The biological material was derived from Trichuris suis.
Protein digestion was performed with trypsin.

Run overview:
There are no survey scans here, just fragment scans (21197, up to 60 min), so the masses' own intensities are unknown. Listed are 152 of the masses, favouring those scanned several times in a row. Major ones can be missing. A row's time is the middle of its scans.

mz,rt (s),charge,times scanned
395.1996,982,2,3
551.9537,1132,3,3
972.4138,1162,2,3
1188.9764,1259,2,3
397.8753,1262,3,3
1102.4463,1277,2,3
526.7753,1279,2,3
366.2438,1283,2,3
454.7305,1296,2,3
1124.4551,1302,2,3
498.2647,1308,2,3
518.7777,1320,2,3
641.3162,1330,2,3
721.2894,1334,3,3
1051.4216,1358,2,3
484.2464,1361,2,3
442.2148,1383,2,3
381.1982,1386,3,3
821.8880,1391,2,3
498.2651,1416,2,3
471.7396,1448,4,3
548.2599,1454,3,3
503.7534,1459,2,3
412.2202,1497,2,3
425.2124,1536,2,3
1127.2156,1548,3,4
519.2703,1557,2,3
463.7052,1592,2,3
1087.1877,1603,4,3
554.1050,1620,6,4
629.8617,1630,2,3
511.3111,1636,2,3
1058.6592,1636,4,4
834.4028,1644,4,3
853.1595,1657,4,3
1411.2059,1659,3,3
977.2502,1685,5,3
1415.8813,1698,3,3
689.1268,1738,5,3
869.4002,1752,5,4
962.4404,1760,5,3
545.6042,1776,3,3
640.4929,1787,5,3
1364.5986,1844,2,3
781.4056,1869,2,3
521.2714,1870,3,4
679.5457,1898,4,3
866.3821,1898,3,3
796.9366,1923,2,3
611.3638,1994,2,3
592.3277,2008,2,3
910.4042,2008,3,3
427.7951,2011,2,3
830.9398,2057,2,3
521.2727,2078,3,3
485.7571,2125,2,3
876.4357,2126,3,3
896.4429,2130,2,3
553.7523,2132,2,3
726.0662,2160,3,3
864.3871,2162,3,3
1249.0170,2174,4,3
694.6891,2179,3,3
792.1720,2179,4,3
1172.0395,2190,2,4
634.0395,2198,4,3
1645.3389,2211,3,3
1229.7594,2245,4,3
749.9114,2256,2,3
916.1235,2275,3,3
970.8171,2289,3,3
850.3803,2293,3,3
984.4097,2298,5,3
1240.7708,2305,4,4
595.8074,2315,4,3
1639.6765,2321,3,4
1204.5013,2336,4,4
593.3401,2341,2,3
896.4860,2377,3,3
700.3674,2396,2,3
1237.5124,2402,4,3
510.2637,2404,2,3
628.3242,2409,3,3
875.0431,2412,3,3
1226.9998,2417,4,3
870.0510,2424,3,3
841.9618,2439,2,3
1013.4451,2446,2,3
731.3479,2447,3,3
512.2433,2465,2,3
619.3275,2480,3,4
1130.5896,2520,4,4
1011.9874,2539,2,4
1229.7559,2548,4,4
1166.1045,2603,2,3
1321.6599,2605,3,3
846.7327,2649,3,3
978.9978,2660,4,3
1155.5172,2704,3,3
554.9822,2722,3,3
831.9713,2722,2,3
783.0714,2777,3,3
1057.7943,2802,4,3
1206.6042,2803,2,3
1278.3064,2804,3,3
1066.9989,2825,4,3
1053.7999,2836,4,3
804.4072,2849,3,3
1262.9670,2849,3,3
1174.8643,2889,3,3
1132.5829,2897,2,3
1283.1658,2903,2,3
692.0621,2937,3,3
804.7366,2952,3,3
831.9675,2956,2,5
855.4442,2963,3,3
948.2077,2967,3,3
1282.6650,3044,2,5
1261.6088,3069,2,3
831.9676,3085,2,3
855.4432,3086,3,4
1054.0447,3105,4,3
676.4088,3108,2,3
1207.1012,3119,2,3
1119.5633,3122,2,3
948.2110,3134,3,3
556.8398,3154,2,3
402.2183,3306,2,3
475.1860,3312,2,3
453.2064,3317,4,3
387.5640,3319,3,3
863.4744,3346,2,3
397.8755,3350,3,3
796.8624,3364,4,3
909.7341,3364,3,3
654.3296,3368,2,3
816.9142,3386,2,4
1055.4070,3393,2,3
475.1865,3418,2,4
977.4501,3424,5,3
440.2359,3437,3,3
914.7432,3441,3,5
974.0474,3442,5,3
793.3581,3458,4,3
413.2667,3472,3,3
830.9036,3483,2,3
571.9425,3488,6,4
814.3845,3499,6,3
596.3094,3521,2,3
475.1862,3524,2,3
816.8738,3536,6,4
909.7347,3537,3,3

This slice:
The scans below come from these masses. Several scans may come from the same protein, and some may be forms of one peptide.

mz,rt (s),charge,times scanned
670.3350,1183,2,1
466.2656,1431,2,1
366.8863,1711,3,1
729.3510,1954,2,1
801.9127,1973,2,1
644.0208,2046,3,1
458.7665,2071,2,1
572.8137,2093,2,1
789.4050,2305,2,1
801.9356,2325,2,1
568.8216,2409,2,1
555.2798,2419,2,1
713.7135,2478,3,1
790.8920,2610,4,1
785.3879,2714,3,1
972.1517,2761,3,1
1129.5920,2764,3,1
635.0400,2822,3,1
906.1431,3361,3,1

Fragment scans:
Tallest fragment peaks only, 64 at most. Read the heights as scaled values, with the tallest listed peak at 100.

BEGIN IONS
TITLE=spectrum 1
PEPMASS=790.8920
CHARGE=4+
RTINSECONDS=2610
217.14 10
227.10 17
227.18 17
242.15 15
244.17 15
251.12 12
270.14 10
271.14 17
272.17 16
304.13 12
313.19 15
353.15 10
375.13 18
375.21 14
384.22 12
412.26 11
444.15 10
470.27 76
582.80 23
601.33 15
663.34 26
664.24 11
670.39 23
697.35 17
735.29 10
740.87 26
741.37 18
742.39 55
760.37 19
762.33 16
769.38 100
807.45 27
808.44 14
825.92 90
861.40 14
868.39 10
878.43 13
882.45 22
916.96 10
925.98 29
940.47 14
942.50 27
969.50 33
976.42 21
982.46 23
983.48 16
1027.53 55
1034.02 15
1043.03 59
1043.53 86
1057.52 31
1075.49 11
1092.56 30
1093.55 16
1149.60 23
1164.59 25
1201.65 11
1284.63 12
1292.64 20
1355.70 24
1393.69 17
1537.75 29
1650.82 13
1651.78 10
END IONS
Candidate: DVC[+57.0215]SMAAQLVFSSILGSTGAHGYHSIPTPR as its M+1 isotope (99%)
Matched peaks: 769.38 = y15++ | 825.92 = y16++ | 1043.53 = y20++ M+1 | 470.27 = y4+ | 1043.03 = y20++ | 1027.53 = y9+ | 969.50 = y19++ | 1092.56 = y21++ | 1537.75 = y15+ | 925.98 = y18++ | 807.45 = y7+ | 740.87 = y14++ | 1164.59 = y10+ | 582.80 = y10++ | 670.39 = y6+ | 882.45 = y17++ | 976.42 = b9+ | 1292.64 = y12+ | 760.37 = y15-H2O++ | 375.13 = b3+ | 1393.69 = y13+ | 271.14 = int(AAQ) | 227.18 = int(IL) | 697.35 = y13++ | 272.17 = y2+ | 313.19 = int(AQL) | 242.15 = int(QL) | 1034.02 = y20-H2O++ | 1650.82 = y16+ | 384.22 = int(AAQL) | 664.24 = b6+ | 412.26 = int(AQLV) | 1075.49 = b10+ | 916.96 = y18-H2O++ | 735.29 = b7+ | 444.15 = b4-H2O+

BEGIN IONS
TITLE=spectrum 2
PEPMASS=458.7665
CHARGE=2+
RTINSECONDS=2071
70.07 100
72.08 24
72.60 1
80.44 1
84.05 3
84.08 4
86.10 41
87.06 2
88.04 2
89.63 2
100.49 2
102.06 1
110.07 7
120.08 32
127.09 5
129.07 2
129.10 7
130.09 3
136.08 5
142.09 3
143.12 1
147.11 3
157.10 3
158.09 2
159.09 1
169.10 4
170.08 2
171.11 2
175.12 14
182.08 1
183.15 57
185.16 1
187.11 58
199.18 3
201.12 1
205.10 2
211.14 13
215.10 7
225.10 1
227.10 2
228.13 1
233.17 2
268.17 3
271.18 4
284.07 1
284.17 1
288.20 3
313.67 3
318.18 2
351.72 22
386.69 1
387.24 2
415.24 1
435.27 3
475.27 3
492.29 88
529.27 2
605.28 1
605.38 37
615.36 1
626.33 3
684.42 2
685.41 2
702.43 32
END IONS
Candidate: DVPIGFLR (99%)
Matched peaks: 70.07 = P immonium | 492.29 = y4+ | 187.11 = a2+ | 183.15 = int(PI-CO) | 86.10 = L/I immonium | 605.38 = y5+ | 120.08 = F immonium | 702.43 = y6+ | 72.08 = V immonium | 351.72 = y6++ | 175.12 = y1+ | 211.14 = int(PI) | 215.10 = b2+ | 271.18 = y2-NH3+ | 288.20 = y2+ | 268.17 = int(PIG) | 435.27 = y3+ | 475.27 = y4-NH3+ | 158.09 = y1-NH3+ | 685.41 = y6-NH3+ | 88.04 = a1+ | 318.18 = int(IGF) | 205.10 = int(GF) | 171.11 = int(IG) | 415.24 = int(PIGF) | 143.12 = int(IG-CO)

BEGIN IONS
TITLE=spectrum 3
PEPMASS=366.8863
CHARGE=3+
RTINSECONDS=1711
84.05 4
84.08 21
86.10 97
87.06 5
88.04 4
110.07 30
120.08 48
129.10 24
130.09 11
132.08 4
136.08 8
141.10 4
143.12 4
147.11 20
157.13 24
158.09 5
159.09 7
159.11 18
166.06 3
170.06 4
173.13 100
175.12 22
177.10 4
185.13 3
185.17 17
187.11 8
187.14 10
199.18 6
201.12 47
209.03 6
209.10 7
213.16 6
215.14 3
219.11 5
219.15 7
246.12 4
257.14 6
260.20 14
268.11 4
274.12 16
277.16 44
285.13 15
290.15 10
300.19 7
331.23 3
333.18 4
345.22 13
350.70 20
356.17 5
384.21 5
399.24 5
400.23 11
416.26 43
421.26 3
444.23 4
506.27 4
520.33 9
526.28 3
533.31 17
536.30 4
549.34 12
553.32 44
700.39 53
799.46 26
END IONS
Candidate: VSLVFHAGIR (99%)
Matched peaks: 173.13 = int(SL-CO) | 86.10 = L/I immonium | 700.39 = y6+ | 120.08 = F immonium | 201.12 = int(SL) | 277.16 = y5++ | 553.32 = y5+ | 416.26 = y4+ | 110.07 = H immonium | 799.46 = y7+ | 175.12 = y1+ | 350.70 = y6++ | 159.11 = a2+ | 185.17 = int(LV-CO) | 285.13 = int(FH) | 345.22 = y3+ | 400.23 = y7++ | 187.11 = b2+ | 300.19 = b3+ | 209.10 = int(HA) | 257.14 = int(FH-CO) | 213.16 = int(LV) | 356.17 = int(FHA) | 399.24 = y4-NH3+ | 158.09 = y1-NH3+ | 384.21 = int(VFH) | 536.30 = y5-NH3+

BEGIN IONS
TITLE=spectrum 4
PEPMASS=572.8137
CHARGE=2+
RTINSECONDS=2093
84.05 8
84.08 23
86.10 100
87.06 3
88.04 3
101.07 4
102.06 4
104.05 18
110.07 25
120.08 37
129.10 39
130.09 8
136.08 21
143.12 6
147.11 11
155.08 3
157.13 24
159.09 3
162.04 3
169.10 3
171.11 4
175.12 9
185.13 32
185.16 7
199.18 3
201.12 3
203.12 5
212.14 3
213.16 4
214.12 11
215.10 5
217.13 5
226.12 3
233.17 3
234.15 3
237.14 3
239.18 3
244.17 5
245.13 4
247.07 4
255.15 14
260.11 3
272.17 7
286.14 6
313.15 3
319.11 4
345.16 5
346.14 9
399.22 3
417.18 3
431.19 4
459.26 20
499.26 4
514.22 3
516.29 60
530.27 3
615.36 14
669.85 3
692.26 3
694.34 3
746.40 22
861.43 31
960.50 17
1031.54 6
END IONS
Candidate: unidentified

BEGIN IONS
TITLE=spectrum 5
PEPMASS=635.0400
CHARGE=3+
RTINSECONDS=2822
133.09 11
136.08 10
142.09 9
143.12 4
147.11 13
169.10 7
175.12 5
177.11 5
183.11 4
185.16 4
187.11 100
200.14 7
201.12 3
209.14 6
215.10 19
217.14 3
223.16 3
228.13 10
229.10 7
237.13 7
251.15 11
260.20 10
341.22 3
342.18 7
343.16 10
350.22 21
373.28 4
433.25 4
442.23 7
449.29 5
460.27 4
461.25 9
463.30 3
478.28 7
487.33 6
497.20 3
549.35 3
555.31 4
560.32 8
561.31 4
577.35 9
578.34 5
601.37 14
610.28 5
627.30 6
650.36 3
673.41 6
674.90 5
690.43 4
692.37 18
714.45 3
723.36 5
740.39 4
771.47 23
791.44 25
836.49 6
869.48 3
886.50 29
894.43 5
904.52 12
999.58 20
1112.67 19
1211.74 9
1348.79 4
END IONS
Candidate: DVQVLHVILDGLNNILK (99%)
Matched peaks: 187.11 = a2+ | 886.50 = y8+ | 791.44 = b7+ | 771.47 = y7+ | 350.22 = int(VLH) | 999.58 = y9+ | 215.10 = b2+ | 1112.67 = y10+ | 692.37 = b6+ | 601.37 = y5+ | 147.11 = y1+ | 904.52 = b8+ | 251.15 = int(LH) | 228.13 = int(VQ) | 260.20 = y2+ | 343.16 = b3+ | 1211.74 = y11+ | 442.23 = b4+ | 237.13 = int(HV) | 342.18 = int(LNN) | 200.14 = int(VQ-CO) | 229.10 = int(NN) | 209.14 = int(HV-CO) | 836.49 = y15-NH3++ | 487.33 = y4+ | 449.29 = int(VLHV) | 674.90 = y12++ | 1348.79 = y12+ | 555.31 = b5+ | 373.28 = y3+ | 463.30 = int(LHVI) | 714.45 = y6+ | 341.22 = int(QVL) | 223.16 = int(LH-CO) | 869.48 = y8-NH3+

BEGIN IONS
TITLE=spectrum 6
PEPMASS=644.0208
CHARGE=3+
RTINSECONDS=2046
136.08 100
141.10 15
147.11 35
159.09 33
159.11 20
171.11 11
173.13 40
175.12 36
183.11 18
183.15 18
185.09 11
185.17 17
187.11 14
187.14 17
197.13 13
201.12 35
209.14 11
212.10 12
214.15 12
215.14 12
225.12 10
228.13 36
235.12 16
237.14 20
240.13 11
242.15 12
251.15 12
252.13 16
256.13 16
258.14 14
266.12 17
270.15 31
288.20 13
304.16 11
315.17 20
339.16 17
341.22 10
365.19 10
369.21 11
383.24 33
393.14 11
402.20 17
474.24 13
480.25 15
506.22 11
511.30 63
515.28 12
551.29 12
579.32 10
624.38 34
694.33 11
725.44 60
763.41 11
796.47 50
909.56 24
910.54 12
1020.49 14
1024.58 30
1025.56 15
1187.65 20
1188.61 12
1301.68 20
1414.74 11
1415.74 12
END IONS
Candidate: ISSVQLNYDLATLGAHVK as its M+1 isotope (99%)
Matched peaks: 136.08 = Y immonium | 511.30 = y5+ | 725.44 = y7+ | 796.47 = y8+ | 173.13 = a2+ | 228.13 = int(VQ) | 147.11 = y1+ | 201.12 = b2+ | 624.38 = y6+ | 383.24 = y3+ | 270.15 = b3-H2O+ | 1024.58 = y10+ | 909.56 = y9+ | 1301.68 = y12+ | 237.14 = int(HV) | 315.17 = int(SVQ) | 159.11 = int(SV-CO) | 1187.65 = y11+ | 183.11 = b2-H2O+ | 266.12 = int(GAH) | 187.14 = int(TL-CO) | 402.20 = int(SSVQ) | 1020.49 = b9+ | 187.11 = int(SV) | 197.13 = int(TL-H2O) | 214.15 = int(QL-CO) | 215.14 = int(TL) | 515.28 = b5+ | 242.15 = int(QL) | 1415.74 = y13+ M+1 | 369.21 = b4-H2O+ | 1414.74 = y13+ | 763.41 = y14-NH3++ | 209.14 = int(HV-CO) | 393.14 = int(NYD) | 171.11 = int(LG) | 341.22 = int(VQL)

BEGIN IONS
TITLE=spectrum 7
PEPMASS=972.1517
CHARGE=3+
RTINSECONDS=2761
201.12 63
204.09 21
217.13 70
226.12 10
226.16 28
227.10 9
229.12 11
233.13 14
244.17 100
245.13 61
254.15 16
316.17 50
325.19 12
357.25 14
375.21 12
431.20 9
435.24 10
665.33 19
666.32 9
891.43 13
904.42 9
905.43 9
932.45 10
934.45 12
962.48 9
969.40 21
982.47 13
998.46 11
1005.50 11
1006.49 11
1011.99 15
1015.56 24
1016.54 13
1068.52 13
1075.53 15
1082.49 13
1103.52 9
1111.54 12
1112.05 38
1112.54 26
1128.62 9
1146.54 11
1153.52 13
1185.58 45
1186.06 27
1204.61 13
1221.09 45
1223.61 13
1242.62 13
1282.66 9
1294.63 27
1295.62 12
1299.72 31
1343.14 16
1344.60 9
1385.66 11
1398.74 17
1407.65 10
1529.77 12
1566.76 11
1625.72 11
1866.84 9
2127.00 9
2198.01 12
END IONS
Candidate: DIPFAFSLLQ[+0.9840]RPYEDDEWGFELPK as its M+1 isotope (80%)
Matched peaks: 244.17 = y2+ | 201.12 = a2+ | 316.17 = int(PFA) | 1185.58 = y19++ | 1221.09 = y20++ | 1112.05 = y18++ | 226.16 = y2-H2O+ | 1294.63 = y21++ | 1112.54 = b18++ | 1343.14 = y22++ | 1011.99 = y16++ | 357.25 = y3+ | 1068.52 = y17++ | 1006.49 = y8+ M+1 | 229.12 = b2+ | 1005.50 = y8+ | 1103.52 = y9-NH3+

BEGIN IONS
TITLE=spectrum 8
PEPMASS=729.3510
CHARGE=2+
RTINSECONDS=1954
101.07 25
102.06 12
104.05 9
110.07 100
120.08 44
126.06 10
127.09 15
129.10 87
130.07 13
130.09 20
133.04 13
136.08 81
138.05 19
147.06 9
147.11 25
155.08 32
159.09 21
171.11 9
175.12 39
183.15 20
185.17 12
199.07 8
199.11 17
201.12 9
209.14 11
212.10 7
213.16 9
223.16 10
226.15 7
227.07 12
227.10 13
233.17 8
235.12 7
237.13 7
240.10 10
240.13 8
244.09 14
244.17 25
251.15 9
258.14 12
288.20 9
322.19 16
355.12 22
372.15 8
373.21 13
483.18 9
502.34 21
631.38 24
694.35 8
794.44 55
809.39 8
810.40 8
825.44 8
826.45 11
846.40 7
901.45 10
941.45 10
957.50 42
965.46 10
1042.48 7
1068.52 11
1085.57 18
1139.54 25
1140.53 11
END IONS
Candidate: EDQQYYETLLR (99%)
Matched peaks: 136.08 = Y immonium | 794.44 = y6+ | 957.50 = y7+ | 175.12 = y1+ | 101.07 = Q immonium | 631.38 = y5+ | 355.12 = b3-H2O+ | 502.34 = y4+ | 1085.57 = y8+ | 227.07 = b2-H2O+ | 102.06 = a1+ | 288.20 = y2+ | 483.18 = b4-H2O+ | 372.15 = int(DQQ)

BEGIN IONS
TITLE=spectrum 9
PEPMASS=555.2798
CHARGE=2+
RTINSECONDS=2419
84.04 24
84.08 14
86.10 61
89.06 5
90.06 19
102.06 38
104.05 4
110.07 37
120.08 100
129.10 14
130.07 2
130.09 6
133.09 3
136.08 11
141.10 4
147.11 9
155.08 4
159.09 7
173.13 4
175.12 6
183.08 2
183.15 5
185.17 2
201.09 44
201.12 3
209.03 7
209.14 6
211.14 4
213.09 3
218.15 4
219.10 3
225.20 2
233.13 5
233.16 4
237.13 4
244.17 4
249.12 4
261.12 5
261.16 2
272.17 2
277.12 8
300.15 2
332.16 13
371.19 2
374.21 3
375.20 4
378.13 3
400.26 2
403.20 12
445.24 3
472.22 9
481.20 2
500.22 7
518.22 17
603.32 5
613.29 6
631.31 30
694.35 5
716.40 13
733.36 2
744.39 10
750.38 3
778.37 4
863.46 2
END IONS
Candidate: IPYAADLFEA (99%)
Matched peaks: 120.08 = F immonium | 86.10 = L/I immonium | 201.09 = y2-H2O+ | 102.06 = E immonium | 631.31 = b6+ | 84.04 = E-H2O immonium | 90.06 = y1+ | 518.22 = int(PYAAD) | 716.40 = a7+ | 332.16 = int(PYA) | 403.20 = int(PYAA) | 136.08 = Y immonium | 744.39 = b7+ | 277.12 = int(FE) | 613.29 = b6-H2O+ | 233.13 = int(PY-CO) | 183.15 = a2+ | 261.12 = int(PY) | 603.32 = a6+ | 233.16 = int(LF-CO) | 211.14 = b2+ | 249.12 = int(FE-CO) | 219.10 = y2+ | 445.24 = b4+ | 374.21 = b3+ | 300.15 = int(ADL) | 261.16 = int(LF) | 371.19 = int(AADL)

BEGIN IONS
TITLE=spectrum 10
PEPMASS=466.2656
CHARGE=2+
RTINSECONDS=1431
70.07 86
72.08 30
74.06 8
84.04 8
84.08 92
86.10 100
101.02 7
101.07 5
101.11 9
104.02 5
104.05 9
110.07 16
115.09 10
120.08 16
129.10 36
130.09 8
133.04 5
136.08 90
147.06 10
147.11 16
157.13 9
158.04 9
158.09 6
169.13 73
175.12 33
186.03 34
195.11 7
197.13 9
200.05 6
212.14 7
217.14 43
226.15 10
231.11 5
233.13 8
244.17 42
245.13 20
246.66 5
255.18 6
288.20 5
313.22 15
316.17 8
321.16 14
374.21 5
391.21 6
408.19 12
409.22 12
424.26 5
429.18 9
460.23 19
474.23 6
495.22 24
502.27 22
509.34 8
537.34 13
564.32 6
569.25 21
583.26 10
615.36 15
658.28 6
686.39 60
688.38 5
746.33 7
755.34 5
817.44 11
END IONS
Candidate: LMAIQQAR as its M+1 isotope (99%)
Matched peaks: 86.10 = L/I immonium | 686.39 = y6+ | 217.14 = a2+ | 175.12 = y1+ | 502.27 = y4+ | 245.13 = b2+ | 615.36 = y5+ | 409.22 = y7++ | 817.44 = y7+ | 104.05 = M immonium | 84.04 = Q-NH3 immonium | 316.17 = b3+ | 158.09 = y1-NH3+ | 101.07 = Q immonium | 374.21 = y3+

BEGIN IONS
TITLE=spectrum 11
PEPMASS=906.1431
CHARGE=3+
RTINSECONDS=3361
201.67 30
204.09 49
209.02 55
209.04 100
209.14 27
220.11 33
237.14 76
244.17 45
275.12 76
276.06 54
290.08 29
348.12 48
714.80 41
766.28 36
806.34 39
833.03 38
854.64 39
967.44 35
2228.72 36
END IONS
Candidate: unknown

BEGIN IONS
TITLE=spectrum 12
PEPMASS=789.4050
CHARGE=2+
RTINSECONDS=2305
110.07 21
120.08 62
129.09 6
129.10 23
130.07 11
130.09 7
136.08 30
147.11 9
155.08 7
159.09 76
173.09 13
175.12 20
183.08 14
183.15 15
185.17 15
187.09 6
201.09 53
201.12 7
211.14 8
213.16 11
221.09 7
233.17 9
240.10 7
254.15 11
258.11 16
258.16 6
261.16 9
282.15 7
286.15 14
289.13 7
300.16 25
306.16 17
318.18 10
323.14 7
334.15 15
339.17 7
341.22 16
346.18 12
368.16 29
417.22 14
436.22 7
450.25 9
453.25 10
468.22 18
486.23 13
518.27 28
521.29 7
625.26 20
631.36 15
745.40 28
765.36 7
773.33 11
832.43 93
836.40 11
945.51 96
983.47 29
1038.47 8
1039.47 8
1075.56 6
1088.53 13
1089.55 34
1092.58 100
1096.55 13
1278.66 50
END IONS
Candidate: EAVWFLSNITAGNR (99%)
Matched peaks: 1092.58 = y10+ | 945.51 = y9+ | 832.43 = y8+ | 159.09 = W immonium | 120.08 = F immonium | 201.09 = b2+ | 1278.66 = y11+ | 518.27 = y5+ | 745.40 = y7+ | 300.16 = b3+ | 175.12 = y1+ | 468.22 = b4-H2O+ | 306.16 = int(WF-CO) | 631.36 = y6+ | 334.15 = int(WF) | 286.15 = int(VW) | 183.08 = b2-H2O+ | 417.22 = y4+ | 486.23 = b4+ | 173.09 = a2+ | 346.18 = y3+ | 261.16 = int(FL) | 233.17 = int(FL-CO) | 282.15 = b3-H2O+ | 201.12 = int(LS) | 1075.56 = y10-NH3+ | 258.16 = int(VW-CO)

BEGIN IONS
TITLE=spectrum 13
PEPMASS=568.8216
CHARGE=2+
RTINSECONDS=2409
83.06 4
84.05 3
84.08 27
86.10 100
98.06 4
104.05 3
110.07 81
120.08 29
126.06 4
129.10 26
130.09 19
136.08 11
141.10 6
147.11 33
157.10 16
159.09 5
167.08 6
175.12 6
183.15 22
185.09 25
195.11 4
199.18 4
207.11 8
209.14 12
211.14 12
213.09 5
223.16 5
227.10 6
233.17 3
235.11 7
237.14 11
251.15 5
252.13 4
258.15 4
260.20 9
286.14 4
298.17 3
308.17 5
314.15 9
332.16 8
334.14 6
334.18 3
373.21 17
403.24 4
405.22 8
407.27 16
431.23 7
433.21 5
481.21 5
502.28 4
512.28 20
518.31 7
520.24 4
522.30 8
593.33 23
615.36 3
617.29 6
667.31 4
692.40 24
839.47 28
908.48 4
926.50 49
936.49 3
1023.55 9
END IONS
Candidate: LPSFVADFLK (99%)
Matched peaks: 86.10 = L/I immonium | 926.50 = y8+ | 147.11 = y1+ | 120.08 = F immonium | 839.47 = y7+ | 84.08 = K-NH3 immonium | 129.10 = y1-H2O+ | 185.09 = int(PS) | 692.40 = y6+ | 593.33 = y5+ | 183.15 = a2+ | 512.28 = y9++ | 130.09 = y1-NH3+ | 157.10 = int(PS-CO) | 407.27 = y3+ | 211.14 = b2+ | 260.20 = y2+ | 314.15 = int(PSF-H2O) | 1023.55 = y9+ | 332.16 = int(PSF) | 522.30 = y4+ | 431.23 = int(PSFV) | 334.14 = int(ADF) | 167.08 = int(PS-H2O) | 617.29 = int(PSFVAD) | 433.21 = int(FVAD) | 286.14 = int(VAD) | 908.48 = y8-H2O+ | 298.17 = b3+

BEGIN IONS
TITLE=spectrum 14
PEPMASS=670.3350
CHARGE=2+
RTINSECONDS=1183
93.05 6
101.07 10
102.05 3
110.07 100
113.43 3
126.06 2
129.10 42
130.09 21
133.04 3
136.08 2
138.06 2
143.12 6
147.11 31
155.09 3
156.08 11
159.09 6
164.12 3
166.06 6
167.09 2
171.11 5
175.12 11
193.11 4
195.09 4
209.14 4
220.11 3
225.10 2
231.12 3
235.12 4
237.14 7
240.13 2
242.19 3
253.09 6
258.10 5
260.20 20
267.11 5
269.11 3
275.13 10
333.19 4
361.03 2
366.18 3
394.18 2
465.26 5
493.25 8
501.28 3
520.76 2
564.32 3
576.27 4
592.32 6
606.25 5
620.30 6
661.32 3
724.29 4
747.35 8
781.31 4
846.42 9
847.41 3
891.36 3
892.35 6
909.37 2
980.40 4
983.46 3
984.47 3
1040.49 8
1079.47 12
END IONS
Candidate: VAQGHVNEEDIK as its M+1 isotope (99%)
Matched peaks: 110.07 = H immonium | 129.10 = y1-H2O+ | 147.11 = y1+ | 130.09 = y1-NH3+ | 260.20 = y2+ | 1079.47 = b10+ | 101.07 = Q immonium | 846.42 = y7+ | 493.25 = b5+ | 747.35 = y6+ | 1040.49 = y9+ | 237.14 = int(HV) | 592.32 = b6+ | 620.30 = y11++ | 143.12 = a2+ | 465.26 = a5+ | 171.11 = b2+ | 195.09 = int(GH) | 209.14 = int(HV-CO) | 576.27 = y10-NH3++ | 242.19 = y2-H2O+ | 984.47 = y8+ M+1 | 983.46 = y8+ | 564.32 = a6+ | 661.32 = p-NH3++ | 102.05 = E immonium | 167.09 = int(GH-CO) | 520.76 = y9++

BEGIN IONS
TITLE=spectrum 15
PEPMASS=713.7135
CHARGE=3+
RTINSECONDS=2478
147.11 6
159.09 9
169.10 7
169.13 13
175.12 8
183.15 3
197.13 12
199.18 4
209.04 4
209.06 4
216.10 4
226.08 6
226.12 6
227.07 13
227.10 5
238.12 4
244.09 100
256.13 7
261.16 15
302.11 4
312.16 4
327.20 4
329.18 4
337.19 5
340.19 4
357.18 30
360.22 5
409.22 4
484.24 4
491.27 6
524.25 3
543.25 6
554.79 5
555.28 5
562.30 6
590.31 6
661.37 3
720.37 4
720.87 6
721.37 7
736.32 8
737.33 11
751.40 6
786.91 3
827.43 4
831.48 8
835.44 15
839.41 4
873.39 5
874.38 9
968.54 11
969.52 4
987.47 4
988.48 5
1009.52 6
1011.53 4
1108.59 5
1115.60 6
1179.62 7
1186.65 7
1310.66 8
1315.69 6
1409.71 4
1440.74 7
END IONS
Candidate: DQILPASVEAFHGLVAMVNK (99%)
Matched peaks: 244.09 = b2+ | 357.18 = b3+ | 835.44 = y16++ | 261.16 = y2+ | 227.07 = b2-NH3+ | 968.54 = y9+ | 831.48 = y8+ | 256.13 = int(PAS) | 1186.65 = y11+ | 169.10 = int(PA) | 562.30 = y5+ | 1115.60 = y10+ | 1315.69 = y12+ | 226.08 = b2-H2O+ | 147.11 = y1+ | 491.27 = y4+ | 751.40 = y14++ | 555.28 = int(PASVEA) | 360.22 = y3+ | 484.24 = int(PASVE) | 238.12 = int(PAS-H2O) | 216.10 = a2+ | 329.18 = a3+ | 661.37 = y6+ | 786.91 = y15++

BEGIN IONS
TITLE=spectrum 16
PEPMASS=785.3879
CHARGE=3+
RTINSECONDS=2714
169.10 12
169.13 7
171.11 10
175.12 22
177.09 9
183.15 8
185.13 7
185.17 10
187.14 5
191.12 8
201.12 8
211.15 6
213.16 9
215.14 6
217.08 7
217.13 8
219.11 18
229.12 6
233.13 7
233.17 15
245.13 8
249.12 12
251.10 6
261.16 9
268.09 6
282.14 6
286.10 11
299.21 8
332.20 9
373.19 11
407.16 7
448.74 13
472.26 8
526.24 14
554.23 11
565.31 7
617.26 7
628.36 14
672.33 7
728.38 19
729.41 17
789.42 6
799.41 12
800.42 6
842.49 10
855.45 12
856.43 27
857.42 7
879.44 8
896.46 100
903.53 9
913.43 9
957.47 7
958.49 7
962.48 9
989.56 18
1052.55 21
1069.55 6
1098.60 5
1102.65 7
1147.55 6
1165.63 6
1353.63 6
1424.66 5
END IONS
Candidate: no peptide assigned

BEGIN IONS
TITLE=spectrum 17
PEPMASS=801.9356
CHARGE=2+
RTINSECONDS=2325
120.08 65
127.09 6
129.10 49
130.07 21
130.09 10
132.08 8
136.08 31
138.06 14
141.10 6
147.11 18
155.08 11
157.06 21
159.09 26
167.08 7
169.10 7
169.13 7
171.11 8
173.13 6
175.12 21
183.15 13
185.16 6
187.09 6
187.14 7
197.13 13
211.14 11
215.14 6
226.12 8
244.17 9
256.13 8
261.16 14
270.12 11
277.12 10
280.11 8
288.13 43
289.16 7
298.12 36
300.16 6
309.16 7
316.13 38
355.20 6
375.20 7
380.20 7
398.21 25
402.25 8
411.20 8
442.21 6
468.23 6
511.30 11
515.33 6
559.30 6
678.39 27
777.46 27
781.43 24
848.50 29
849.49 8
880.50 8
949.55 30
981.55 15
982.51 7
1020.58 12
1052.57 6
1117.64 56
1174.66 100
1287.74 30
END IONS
Candidate: EWIGPATAVYLINR (99%)
Matched peaks: 1174.66 = y11+ | 1117.64 = y10+ | 288.13 = a2+ | 316.13 = b2+ | 298.12 = b2-H2O+ | 136.08 = Y immonium | 949.55 = y8+ | 1287.74 = y12+ | 848.50 = y7+ | 678.39 = y5+ | 777.46 = y6+ | 159.09 = W immonium | 175.12 = y1+ | 1020.58 = y9+ | 155.08 = int(GP) | 171.11 = int(IG) | 226.12 = int(GPA) | 402.25 = y3+ | 411.20 = b3-H2O+ | 289.16 = y2+ | 169.10 = int(PA) | 127.09 = int(GP-CO) | 468.23 = b4-H2O+ | 515.33 = y4+ | 141.10 = int(PA-CO)

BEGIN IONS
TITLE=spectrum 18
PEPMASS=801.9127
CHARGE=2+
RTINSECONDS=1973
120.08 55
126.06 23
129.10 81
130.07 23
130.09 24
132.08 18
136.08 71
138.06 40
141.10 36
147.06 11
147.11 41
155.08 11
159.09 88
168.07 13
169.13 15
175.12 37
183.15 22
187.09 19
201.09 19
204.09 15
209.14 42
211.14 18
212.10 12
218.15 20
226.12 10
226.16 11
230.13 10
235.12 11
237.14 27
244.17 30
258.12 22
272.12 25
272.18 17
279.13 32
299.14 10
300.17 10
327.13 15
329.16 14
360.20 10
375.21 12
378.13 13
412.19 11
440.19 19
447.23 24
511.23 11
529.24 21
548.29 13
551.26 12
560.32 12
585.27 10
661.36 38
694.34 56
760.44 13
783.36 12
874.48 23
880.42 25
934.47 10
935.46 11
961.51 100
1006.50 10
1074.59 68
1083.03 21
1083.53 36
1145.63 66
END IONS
Candidate: EAAWAISNVTISGQR (99%)
Matched peaks: 961.51 = y9+ | 159.09 = W immonium | 1074.59 = y10+ | 1145.63 = y11+ | 661.36 = y6+ | 175.12 = y1+ | 272.12 = b3+ | 447.23 = y4+ | 874.48 = y8+ | 529.24 = b5+ | 440.19 = b4-H2O+ | 201.09 = b2+ | 329.16 = int(AAW) | 560.32 = y5+ | 511.23 = b5-H2O+ | 360.20 = y3+

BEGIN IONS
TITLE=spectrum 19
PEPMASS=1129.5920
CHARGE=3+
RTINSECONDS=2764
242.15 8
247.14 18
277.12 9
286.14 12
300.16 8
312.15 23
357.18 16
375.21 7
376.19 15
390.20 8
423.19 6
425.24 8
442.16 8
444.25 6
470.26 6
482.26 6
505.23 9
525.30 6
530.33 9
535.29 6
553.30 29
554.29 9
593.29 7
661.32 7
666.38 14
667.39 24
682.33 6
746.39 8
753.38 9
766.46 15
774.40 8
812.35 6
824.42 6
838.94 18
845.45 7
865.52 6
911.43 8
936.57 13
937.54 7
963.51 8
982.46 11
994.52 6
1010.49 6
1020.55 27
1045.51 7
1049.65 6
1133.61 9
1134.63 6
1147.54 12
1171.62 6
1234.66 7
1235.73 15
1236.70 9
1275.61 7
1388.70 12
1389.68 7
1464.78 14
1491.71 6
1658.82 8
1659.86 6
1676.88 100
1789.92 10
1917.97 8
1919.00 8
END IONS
Candidate: VFELDGLAAEPVDLGAIPDGGDWLAVVHGAIAAK (90%)
Matched peaks: 1676.88 = y17+ | 553.30 = int(PVDLGA) | 667.39 = y7+ | 312.15 = int(PVD) | 247.14 = b2+ | 838.94 = y17++ | 357.18 = int(DGLA) | 376.19 = b3+ | 1235.73 = y12+ | 766.46 = y8+ | 1464.78 = y15+ | 936.57 = y10+ | 286.14 = int(LDG) | 1789.92 = b18-H2O+ | 277.12 = int(FE) | 530.33 = y6+ | 505.23 = int(FELD) | 442.16 = int(PDGGD) | 242.15 = int(GLA) | 774.40 = b7+ | 425.24 = int(PVDL) | 390.20 = int(FEL) | 1045.51 = b10+ | 661.32 = b6+ | 845.45 = b8+ | 482.26 = int(PVDLG) | 1171.62 = y24++ | 1659.86 = y17-NH3+ | 865.52 = y9+ | 1049.65 = y11+

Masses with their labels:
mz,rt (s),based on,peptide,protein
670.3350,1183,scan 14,VAQGHVNEEDIK as its M+1 isotope,Uncharacterized protein (A0A085LPB7)
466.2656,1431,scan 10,LMAIQQAR as its M+1 isotope,IBB domain-containing protein (A0A085NME6)
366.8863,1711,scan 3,VSLVFHAGIR,Uncharacterized protein (A0A085LPB7)
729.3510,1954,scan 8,EDQQYYETLLR,IBB domain-containing protein (A0A085NME6)
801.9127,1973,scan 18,EAAWAISNVTISGQR,IBB domain-containing protein (A0A085NME6)
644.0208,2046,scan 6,ISSVQLNYDLATLGAHVK as its M+1 isotope,Uncharacterized protein (A0A085LPB7)
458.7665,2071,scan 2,DVPIGFLR,IBB domain-containing protein (A0A085NME6)
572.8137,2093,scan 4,unassigned,-
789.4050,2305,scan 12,EAVWFLSNITAGNR,IBB domain-containing protein (A0A085NME6)
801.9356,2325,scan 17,EWIGPATAVYLINR,Peptidase M14 domain-containing protein (A0A085LX44)
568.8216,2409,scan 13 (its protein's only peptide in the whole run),LPSFVADFLK,Ubiquitin carboxyl-terminal hydrolase (A0A085MY59) (rests on one peptide)
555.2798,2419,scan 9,IPYAADLFEA,Uncharacterized protein (A0A085LPB7)
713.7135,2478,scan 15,DQILPASVEAFHGLVAMVNK,Peptidase M14 domain-containing protein (A0A085LX44)
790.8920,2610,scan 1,DVC[+57.0215]SMAAQLVFSSILGSTGAHGYHSIPTPR as its M+1 isotope,Uncharacterized protein (A0A085LPB7)
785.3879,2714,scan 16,unassigned,-
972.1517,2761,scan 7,DIPFAFSLLQ[+0.9840]RPYEDDEWGFELPK as its M+1 isotope (uncertain),"Peptidase M14 domain-containing protein (A0A085LX44), if the peptide is right"
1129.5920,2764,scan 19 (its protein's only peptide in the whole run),VFELDGLAAEPVDLGAIPDGGDWLAVVHGAIAAK,ubiquitinyl hydrolase 1 (A0A085NTX6) (rests on one peptide)
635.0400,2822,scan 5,DVQVLHVILDGLNNILK,IBB domain-containing protein (A0A085NME6)
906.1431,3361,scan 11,unassigned,-

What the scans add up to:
- Scans 1, 3, 6, 9 and 14: 5 peptides of Uncharacterized protein (M513_12296, A0A085LPB7). These scans cover residues 376-385, 409-426, 596-625, 678-689 and 765-774 of its 774 residues.
- Scans 2, 5, 8, 10, 12 and 18: 6 peptides of IBB domain-containing protein (M514_11254, A0A085NME6). These scans cover residues 448-458, 469-476, 591-598, 725-738, 767-781 and 804-820 of its 1350 residues.
- Scans 15 and 17: 2 peptides of Peptidase M14 domain-containing protein (M513_09565, A0A085LX44). These scans cover residues 188-201 and 402-421 of its 435 residues. Scan 7 may belong here too.